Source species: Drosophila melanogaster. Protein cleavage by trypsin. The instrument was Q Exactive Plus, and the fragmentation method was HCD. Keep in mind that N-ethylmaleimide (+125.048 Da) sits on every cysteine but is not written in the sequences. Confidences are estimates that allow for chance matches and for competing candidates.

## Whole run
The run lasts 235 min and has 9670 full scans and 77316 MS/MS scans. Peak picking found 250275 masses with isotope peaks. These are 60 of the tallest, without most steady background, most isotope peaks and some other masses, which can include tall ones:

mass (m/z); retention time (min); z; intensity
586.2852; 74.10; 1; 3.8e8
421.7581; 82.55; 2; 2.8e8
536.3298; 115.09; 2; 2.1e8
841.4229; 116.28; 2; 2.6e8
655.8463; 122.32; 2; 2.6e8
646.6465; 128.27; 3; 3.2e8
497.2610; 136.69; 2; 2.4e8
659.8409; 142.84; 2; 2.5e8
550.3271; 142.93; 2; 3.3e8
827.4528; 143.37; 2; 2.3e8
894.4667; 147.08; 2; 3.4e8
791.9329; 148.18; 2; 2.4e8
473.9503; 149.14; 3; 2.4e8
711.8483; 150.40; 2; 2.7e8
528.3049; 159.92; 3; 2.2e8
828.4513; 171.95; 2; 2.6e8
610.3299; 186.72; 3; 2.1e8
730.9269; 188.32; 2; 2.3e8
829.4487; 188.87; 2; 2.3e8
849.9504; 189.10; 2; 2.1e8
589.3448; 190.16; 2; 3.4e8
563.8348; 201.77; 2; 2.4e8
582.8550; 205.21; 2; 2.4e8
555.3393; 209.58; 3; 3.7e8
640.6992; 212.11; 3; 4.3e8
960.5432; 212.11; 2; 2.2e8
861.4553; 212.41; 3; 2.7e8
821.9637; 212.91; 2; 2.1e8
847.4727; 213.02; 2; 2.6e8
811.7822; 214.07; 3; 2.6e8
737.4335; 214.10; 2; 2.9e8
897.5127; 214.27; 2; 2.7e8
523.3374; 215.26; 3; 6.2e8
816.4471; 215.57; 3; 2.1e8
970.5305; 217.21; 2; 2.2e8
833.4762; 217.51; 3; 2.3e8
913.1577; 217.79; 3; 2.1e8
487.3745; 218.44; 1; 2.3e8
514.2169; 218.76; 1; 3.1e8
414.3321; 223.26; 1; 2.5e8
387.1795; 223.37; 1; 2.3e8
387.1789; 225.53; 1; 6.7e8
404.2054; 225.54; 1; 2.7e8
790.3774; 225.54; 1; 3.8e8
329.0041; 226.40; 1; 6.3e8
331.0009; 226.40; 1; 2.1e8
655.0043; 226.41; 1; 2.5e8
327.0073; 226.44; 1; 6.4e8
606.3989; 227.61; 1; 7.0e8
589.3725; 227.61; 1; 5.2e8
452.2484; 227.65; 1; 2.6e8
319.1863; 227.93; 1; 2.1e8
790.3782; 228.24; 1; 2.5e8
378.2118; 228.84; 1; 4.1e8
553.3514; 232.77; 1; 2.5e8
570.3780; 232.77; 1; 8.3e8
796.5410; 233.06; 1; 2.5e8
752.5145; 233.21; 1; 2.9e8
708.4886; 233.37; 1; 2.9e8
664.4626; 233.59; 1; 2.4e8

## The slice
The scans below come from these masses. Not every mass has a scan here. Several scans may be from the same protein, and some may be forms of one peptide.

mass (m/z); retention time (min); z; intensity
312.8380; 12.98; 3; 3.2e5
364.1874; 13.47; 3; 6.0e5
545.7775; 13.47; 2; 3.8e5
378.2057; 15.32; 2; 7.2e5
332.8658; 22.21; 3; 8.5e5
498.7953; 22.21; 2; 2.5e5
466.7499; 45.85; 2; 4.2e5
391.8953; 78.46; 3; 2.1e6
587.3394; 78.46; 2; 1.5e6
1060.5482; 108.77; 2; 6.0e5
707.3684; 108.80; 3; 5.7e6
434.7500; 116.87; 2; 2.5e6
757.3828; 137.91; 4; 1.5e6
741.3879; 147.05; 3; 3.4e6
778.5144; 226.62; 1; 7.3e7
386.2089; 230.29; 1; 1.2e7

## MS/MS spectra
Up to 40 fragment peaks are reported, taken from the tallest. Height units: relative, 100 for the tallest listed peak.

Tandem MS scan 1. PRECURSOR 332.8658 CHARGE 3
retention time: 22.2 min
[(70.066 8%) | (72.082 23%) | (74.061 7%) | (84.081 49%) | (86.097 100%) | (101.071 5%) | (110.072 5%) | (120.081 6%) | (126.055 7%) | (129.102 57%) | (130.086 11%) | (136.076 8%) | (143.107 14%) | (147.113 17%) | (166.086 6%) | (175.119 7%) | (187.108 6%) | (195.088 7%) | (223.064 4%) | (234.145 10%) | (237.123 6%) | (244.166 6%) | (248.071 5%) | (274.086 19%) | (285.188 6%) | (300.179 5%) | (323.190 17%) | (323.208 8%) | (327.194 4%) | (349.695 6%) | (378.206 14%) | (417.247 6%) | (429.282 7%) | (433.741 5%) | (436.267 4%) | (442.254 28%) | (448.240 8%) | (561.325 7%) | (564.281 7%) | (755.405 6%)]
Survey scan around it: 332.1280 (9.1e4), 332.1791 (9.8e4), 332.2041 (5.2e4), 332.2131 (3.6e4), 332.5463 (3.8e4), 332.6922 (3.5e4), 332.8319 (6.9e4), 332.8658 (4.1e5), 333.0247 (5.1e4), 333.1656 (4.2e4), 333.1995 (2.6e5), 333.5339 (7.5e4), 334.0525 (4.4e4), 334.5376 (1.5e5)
Shortlist: {"IKGHIDVSK": "99%"}
Assignments: 147.113 is y1 | 74.061 is y1++ | 234.145 is y2 | 448.240 is y4 | 561.325 is y5 | 349.695 is y6++ | 755.405 is y7 | 378.206 is y7++ | 442.254 is y8++ | 436.267 is b4 | 129.102 is y1-H2O | 130.086 is y1-NH3 | 433.741 is y8-NH3++ | 327.194 is precursor-NH3+++ | 187.108 is int(VS) | 195.088 is int(GH) | 72.082 is V immonium | 84.081 is K-NH3 immonium | 86.097 is L/I immonium | 110.072 is H immonium

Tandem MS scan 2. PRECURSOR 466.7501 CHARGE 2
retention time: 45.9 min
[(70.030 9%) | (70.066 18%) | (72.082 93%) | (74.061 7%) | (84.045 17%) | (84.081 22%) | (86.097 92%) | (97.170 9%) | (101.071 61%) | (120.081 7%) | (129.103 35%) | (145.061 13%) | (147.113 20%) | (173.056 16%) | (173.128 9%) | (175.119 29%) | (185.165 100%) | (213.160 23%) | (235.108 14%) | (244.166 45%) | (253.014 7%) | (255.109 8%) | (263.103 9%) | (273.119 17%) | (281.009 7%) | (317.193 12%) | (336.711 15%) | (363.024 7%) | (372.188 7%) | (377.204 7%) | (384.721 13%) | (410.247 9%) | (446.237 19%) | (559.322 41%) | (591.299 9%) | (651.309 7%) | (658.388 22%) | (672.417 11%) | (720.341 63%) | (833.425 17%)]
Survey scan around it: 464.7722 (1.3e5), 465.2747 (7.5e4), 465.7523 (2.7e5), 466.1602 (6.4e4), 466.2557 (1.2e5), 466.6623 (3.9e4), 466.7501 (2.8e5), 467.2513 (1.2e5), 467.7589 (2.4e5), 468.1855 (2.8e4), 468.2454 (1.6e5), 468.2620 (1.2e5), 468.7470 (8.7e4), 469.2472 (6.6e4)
Shortlist: {"VIEDVTEK": "99%"}
Assignments: 147.113 is y1 | 377.204 is y3 | 591.299 is y5 | 720.341 is y6 | 833.425 is y7 | 213.160 is b2 | 129.103 is y1-H2O | 185.165 is a2 | 72.082 is V immonium | 74.061 is T immonium | 84.045 is E-H2O immonium | 84.081 is K-NH3 immonium | 86.097 is L/I immonium

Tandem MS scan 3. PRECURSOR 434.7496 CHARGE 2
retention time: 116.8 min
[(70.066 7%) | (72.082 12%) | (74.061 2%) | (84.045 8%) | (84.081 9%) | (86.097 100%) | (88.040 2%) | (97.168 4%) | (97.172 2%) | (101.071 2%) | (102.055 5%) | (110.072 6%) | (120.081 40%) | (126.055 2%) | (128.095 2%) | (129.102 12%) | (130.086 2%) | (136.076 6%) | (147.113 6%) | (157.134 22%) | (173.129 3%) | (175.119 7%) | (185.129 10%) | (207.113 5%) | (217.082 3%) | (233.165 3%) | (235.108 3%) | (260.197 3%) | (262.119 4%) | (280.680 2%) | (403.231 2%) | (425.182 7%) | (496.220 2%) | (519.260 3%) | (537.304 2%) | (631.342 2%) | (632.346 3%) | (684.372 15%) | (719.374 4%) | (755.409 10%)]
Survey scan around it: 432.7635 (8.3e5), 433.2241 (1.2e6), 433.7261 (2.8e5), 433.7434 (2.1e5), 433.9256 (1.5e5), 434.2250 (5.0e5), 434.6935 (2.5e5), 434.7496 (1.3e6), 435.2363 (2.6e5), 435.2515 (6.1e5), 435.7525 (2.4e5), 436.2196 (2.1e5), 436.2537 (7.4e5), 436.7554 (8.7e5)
Shortlist: {"LAFNYIK": "99%"}
Assignments: 147.113 is y1 | 260.197 is y2 | 537.304 is y4 | 684.372 is y5 | 755.409 is y6 | 185.129 is b2 | 129.102 is y1-H2O | 130.086 is y1-NH3 | 157.134 is a2 | 262.119 is int(FN) | 425.182 is int(FNY) | 496.220 is int(AFNY) | 84.081 is K-NH3 immonium | 86.097 is L/I immonium | 120.081 is F immonium | 136.076 is Y immonium

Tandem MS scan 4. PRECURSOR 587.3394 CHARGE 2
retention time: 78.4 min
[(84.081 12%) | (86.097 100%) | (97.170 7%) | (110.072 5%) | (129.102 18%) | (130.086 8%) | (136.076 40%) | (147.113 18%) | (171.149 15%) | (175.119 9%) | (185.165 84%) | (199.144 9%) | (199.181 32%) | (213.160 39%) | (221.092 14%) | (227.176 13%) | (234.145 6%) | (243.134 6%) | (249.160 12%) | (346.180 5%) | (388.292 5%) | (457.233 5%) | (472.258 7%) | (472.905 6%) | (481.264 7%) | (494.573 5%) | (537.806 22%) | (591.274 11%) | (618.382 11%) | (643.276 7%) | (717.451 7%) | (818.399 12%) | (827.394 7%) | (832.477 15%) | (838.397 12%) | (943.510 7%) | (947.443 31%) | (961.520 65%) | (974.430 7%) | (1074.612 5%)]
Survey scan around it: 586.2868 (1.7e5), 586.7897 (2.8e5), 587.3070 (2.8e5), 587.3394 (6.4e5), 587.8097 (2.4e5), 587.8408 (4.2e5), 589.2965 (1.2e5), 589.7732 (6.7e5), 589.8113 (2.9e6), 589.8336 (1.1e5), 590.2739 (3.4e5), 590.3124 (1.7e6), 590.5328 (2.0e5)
Compared with scan 2, this peptide measures about 241.18 Da heavier. Shared peaks include that scan's b2 and y1. Shifted by that mass: scan 2's y3 to 618.382 (y5 here), y5 to 832.477 (y7 here), y6 to 961.520 (y8 here), y7 to 1074.612 (y9 here).
Shortlist: {"VIEDVTEKIK": "99%"}
Assignments: 147.113 is y1 | 388.292 is y3 | 618.382 is y5 | 717.451 is y6 | 832.477 is y7 | 961.520 is y8 | 481.264 is y8++ | 1074.612 is y9 | 537.806 is y9++ | 213.160 is b2 | 457.233 is b4 | 129.102 is y1-H2O | 130.086 is y1-NH3 | 943.510 is y8-H2O | 472.258 is y8-H2O++ | 185.165 is a2 | 243.134 is int(IE) | 84.081 is K-NH3 immonium | 86.097 is L/I immonium

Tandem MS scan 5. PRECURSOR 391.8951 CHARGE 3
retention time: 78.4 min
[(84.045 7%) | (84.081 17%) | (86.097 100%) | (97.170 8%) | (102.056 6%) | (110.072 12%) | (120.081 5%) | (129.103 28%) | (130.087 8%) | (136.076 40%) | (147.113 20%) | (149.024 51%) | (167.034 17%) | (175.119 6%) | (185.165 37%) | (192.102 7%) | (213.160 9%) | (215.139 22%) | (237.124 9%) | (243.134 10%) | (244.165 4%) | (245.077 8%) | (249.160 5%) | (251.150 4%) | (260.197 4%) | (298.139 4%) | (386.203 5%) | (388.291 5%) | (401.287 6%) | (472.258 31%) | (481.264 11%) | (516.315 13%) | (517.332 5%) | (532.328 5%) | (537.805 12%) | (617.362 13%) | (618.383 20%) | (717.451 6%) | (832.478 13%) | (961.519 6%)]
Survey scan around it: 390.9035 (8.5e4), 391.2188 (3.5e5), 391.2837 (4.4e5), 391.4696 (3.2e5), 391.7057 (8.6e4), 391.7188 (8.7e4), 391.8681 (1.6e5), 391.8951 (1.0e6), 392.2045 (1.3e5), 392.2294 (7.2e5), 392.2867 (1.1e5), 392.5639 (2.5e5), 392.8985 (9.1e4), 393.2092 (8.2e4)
The same neutral mass as scan 4, at another charge and at about the same time. Shared peaks include that scan's y1, y3, y5, y6, y7, y8, y8++ and y9++.
Shortlist: {"VIEDVTEKIK": "99%"}
Assignments: 147.113 is y1 | 260.197 is y2 | 388.291 is y3 | 517.332 is y4 | 618.383 is y5 | 717.451 is y6 | 832.478 is y7 | 961.519 is y8 | 481.264 is y8++ | 537.805 is y9++ | 213.160 is b2 | 129.103 is y1-H2O | 130.087 is y1-NH3 | 472.258 is y8-H2O++ | 185.165 is a2 | 215.139 is int(IE-CO) | 243.134 is int(IE) | 245.077 is int(ED) | 84.045 is E-H2O immonium | 84.081 is K-NH3 immonium | 86.097 is L/I immonium | 102.056 is E immonium

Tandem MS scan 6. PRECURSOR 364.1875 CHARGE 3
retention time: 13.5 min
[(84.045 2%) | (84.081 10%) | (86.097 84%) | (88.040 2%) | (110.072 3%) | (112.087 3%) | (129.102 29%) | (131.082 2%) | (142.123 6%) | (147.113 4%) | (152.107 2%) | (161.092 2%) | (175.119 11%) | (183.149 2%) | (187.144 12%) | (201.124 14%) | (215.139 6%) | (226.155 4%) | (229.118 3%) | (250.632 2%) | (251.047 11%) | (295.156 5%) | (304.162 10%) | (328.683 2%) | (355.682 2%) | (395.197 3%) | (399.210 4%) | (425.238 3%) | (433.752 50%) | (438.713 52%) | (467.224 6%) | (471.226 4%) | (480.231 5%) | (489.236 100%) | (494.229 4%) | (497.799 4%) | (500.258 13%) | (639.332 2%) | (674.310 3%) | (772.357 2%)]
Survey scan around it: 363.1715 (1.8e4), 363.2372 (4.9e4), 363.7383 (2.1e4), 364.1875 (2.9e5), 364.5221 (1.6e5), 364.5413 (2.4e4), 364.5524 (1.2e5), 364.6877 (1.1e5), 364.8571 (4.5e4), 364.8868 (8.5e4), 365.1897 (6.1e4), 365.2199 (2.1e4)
Shortlist: {"ITSAEREER": "99%"}
Assignments: 175.119 is y1 | 304.162 is y2 | 295.156 is y4++ | 395.197 is y6++ | 438.713 is y7++ | 489.236 is y8++ | 215.139 is b2 | 772.357 is y6-NH3 | 480.231 is y8-H2O++ | 187.144 is a2 | 84.045 is E-H2O immonium | 86.097 is L/I immonium | 112.087 is R-NH3 immonium

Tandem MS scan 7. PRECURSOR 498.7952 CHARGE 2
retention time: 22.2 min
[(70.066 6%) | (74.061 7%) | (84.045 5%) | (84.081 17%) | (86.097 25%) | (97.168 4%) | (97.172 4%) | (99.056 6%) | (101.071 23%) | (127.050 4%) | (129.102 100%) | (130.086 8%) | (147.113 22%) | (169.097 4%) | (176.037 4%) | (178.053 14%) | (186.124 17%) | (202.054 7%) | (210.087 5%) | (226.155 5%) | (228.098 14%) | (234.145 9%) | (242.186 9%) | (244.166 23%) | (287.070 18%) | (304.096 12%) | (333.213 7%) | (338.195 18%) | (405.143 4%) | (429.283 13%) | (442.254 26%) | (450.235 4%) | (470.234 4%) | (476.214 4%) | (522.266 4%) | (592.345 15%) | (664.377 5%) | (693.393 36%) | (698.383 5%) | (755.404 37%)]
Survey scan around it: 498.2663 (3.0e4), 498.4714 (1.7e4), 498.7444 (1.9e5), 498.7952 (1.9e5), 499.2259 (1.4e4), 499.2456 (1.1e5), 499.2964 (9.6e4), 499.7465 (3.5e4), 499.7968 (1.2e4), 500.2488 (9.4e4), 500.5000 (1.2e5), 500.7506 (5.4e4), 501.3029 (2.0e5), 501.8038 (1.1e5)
Same neutral mass as scan 1, at another charge and at about the same time. The peaks in common include scan 1's y1, y2, y7 and y8++.
Shortlist: {"IKGHIDVSK": "99%"}
Assignments: 147.113 is y1 | 234.145 is y2 | 333.213 is y3 | 698.383 is y6 | 755.404 is y7 | 442.254 is y8++ | 242.186 is b2 | 664.377 is b6 | 129.102 is y1-H2O | 130.086 is y1-NH3 | 84.081 is K-NH3 immonium | 86.097 is L/I immonium

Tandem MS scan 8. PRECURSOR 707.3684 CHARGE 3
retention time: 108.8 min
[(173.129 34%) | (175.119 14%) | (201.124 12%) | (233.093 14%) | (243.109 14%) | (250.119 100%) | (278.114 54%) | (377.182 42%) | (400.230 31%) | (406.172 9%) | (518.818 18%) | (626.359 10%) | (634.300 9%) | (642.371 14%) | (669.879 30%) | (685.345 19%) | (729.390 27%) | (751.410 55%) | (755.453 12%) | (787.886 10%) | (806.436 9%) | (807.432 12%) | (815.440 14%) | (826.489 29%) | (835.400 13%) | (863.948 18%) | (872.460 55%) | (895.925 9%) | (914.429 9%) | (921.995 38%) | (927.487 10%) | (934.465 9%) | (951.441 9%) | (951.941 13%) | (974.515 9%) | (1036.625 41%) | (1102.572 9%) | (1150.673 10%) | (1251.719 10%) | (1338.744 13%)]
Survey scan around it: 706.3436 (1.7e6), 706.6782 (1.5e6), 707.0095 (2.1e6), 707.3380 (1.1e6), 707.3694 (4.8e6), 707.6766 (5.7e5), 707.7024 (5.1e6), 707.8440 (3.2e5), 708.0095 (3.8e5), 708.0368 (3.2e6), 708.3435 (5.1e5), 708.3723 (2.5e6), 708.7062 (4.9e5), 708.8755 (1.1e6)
Shortlist: {"NYVNQYSTNPIALNKPQR": "99%"}
Assignments: 175.119 is y1 | 400.230 is y3 | 642.371 is y5 | 755.453 is y6 | 826.489 is y7 | 1036.625 is y9 | 518.818 is y9++ | 1150.673 is y10 | 1251.719 is y11 | 626.359 is y11++ | 1338.744 is y12 | 669.879 is y12++ | 751.410 is y13++ | 815.440 is y14++ | 872.460 is y15++ | 921.995 is y16++ | 278.114 is b2 | 377.182 is b3 | 806.436 is y14-H2O++ | 863.948 is y15-NH3++ | 250.119 is a2 | 243.109 is int(NQ) | 406.172 is int(NQY)

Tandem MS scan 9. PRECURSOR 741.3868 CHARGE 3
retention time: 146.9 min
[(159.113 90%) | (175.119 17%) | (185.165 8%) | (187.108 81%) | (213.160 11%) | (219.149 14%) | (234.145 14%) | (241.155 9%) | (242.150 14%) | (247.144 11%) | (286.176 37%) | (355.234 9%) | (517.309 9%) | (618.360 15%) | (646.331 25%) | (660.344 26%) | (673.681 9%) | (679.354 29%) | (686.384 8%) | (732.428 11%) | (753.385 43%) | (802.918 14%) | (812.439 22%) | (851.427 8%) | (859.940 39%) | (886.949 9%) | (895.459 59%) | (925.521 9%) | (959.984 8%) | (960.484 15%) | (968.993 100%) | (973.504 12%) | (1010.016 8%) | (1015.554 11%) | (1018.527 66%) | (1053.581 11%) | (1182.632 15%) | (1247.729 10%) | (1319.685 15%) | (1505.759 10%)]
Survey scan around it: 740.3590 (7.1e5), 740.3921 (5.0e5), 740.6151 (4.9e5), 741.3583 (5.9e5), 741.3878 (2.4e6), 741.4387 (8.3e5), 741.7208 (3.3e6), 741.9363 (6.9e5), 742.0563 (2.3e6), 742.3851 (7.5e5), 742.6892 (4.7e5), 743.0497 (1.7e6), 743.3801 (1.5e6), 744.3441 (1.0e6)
Shortlist: {"SVVFANVWHEQLGHTTLQR": "99%"}
Assignments: 175.119 is y1 | 517.309 is y4 | 618.360 is y5 | 812.439 is y7 | 925.521 is y8 | 1053.581 is y9 | 1182.632 is y10 | 1319.685 is y11 | 660.344 is y11++ | 1505.759 is y12 | 753.385 is y12++ | 802.918 is y13++ | 859.940 is y14++ | 895.459 is y15++ | 968.993 is y16++ | 646.331 is y16+++ | 1018.527 is y17++ | 679.354 is y17+++ | 187.108 is b2 | 286.176 is b3 | 960.484 is b17++ | 851.427 is y14-NH3++ | 886.949 is y15-NH3++ | 959.984 is y16-H2O++ | 1010.016 is y17-NH3++ | 159.113 is a2 | 219.149 is int(VF-CO) | 242.150 is int(QL) | 247.144 is int(VF)

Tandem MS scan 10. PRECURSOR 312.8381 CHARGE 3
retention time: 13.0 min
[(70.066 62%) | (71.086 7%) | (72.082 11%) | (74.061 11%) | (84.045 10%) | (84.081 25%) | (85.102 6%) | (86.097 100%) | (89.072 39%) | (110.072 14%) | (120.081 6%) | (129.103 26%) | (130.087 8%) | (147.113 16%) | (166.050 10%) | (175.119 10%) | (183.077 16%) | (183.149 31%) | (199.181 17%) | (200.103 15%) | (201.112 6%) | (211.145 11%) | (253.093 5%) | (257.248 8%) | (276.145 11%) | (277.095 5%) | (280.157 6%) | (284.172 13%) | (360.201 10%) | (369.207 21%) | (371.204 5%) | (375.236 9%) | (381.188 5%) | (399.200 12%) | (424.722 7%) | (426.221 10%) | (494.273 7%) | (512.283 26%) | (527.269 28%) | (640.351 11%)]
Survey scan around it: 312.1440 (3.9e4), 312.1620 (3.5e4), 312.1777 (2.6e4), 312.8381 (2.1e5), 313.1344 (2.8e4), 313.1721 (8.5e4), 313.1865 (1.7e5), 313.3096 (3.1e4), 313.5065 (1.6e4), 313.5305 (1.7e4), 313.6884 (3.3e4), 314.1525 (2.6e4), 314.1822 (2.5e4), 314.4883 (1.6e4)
Shortlist: {"AQPLTHNR": "99%"}
Assignments: 175.119 is y1 | 426.221 is y3 | 527.269 is y4 | 640.351 is y5 | 369.207 is y6++ | 200.103 is b2 | 360.201 is y6-H2O++ | 424.722 is y7-NH3++ | 183.077 is b2-NH3 | 183.149 is int(PL-CO) | 211.145 is int(PL) | 70.066 is P immonium | 74.061 is T immonium | 84.045 is Q-NH3 immonium | 86.097 is L/I immonium | 110.072 is H immonium

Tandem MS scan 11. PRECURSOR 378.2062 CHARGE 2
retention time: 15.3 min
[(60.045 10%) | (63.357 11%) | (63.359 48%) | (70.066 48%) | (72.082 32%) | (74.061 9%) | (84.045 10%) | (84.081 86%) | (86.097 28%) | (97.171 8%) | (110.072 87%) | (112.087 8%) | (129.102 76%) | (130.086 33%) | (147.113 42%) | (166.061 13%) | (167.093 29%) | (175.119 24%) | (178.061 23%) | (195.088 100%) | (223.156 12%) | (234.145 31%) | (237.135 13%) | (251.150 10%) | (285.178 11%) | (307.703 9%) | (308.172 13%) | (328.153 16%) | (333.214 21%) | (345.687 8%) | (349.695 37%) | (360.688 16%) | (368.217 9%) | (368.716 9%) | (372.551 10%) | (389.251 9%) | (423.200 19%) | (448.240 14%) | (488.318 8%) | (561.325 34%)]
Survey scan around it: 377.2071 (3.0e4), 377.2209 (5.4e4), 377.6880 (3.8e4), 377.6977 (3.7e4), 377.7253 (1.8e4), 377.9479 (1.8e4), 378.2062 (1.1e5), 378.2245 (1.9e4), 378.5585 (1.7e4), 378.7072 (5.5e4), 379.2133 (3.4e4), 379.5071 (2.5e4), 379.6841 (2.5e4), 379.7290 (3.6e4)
Relative to scan 1, the neutral mass is about 241.18 Da lighter. Recurring here: scan 1's y1, y2, y4, y5 and y6++. Moved by the same mass: that scan's b4 to 195.088 (b2 here).
Shortlist: {"GHIDVSK": "85%", "GHLDVSK": "15%"}
Leucine and isoleucine cannot be told apart here.
Assignments for the first candidate: 147.113 is y1 | 234.145 is y2 | 333.214 is y3 | 448.240 is y4 | 561.325 is y5 | 349.695 is y6++ | 195.088 is b2 | 308.172 is b3 | 423.200 is b4 | 129.102 is y1-H2O | 130.086 is y1-NH3 | 167.093 is a2 | 223.156 is int(HI-CO) | 251.150 is int(HI) | 60.045 is S immonium | 72.082 is V immonium | 84.081 is K-NH3 immonium | 86.097 is L/I immonium | 110.072 is H immonium

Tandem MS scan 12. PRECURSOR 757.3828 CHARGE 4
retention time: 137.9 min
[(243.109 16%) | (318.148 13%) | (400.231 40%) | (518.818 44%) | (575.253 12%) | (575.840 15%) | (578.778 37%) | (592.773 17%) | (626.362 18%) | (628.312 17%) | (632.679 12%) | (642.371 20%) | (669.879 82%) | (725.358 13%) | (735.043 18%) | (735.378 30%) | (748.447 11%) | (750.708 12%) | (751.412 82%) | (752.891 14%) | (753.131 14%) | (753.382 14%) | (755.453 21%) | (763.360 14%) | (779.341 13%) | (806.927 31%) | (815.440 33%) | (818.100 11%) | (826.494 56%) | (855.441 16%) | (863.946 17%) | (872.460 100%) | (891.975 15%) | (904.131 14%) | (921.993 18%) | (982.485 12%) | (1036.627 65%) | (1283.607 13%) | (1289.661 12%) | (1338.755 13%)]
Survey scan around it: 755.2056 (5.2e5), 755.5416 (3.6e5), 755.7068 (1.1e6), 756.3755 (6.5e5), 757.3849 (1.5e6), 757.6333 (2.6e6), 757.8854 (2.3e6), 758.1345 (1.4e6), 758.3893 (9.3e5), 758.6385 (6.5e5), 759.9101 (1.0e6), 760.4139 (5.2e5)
Relative to scan 8, this peptide measures about 906.42 Da heavier. Recurring here: that scan's y9++, y11++, y12, y12++, y13++, y14++, y15++ and y16++. Shifted by that mass: that scan's b3 to 1283.607 (b11 here).
Shortlist: {"LGM[Oxidation]EQGFKNYVNQYSTNPIALNKPQR": "99%"}
Assignments: 400.231 is y3 | 642.371 is y5 | 755.453 is y6 | 826.494 is y7 | 1036.627 is y9 | 518.818 is y9++ | 575.840 is y10++ | 626.362 is y11++ | 1338.755 is y12 | 669.879 is y12++ | 751.412 is y13++ | 815.440 is y14++ | 872.460 is y15++ | 921.993 is y16++ | 818.100 is y21+++ | 318.148 is b3 | 575.253 is b5 | 779.341 is b7 | 592.773 is b10++ | 1283.607 is b11 | 763.360 is b13++ | 806.927 is y14-NH3++ | 863.946 is y15-NH3++ | 752.891 is precursor-H2O++++ | 753.131 is precursor-NH3++++ | 243.109 is int(NQ) | 753.382 is precursor-NH3++++ isotope

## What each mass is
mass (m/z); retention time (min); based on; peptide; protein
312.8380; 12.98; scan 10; AQPLTHNR; E(bx)
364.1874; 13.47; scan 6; ITSAEREER; E(bx)
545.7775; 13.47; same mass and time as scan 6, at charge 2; ITSAEREER; E(bx)
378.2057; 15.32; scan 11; GHIDVSK; E(bx) (or a close relative)
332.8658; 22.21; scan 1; IKGHIDVSK; E(bx)
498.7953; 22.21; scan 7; IKGHIDVSK; E(bx)
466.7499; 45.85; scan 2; VIEDVTEK; E(bx)
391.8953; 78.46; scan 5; VIEDVTEKIK; E(bx)
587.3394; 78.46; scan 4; VIEDVTEKIK; E(bx)
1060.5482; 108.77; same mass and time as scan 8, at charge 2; NYVNQYSTNPIALNKPQR; E(bx)
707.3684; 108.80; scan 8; NYVNQYSTNPIALNKPQR; E(bx)
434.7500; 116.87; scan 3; LAFNYIK; E(bx)
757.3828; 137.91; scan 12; LGM[Oxidation]EQGFKNYVNQYSTNPIALNKPQR; E(bx)
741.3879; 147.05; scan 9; SVVFANVWHEQLGHTTLQR; E(bx)
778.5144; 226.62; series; probably a PEG-type polymer or detergent, one of a series 44.026 Da apart in neutral mass; -
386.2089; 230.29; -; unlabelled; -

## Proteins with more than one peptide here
- Scans 1, 2, 3, 4, 5, 6, 7, 8, 9, 10, 11 and 12: 10 peptides of Nucleosome-remodeling factor subunit NURF301 (E(bx), Q9W0T1). These scans cover residues 555-580, 672-699, 719-725, 766-773 and 825-841 of its 2669 residues. 1 of the peptides could also come from a close relative.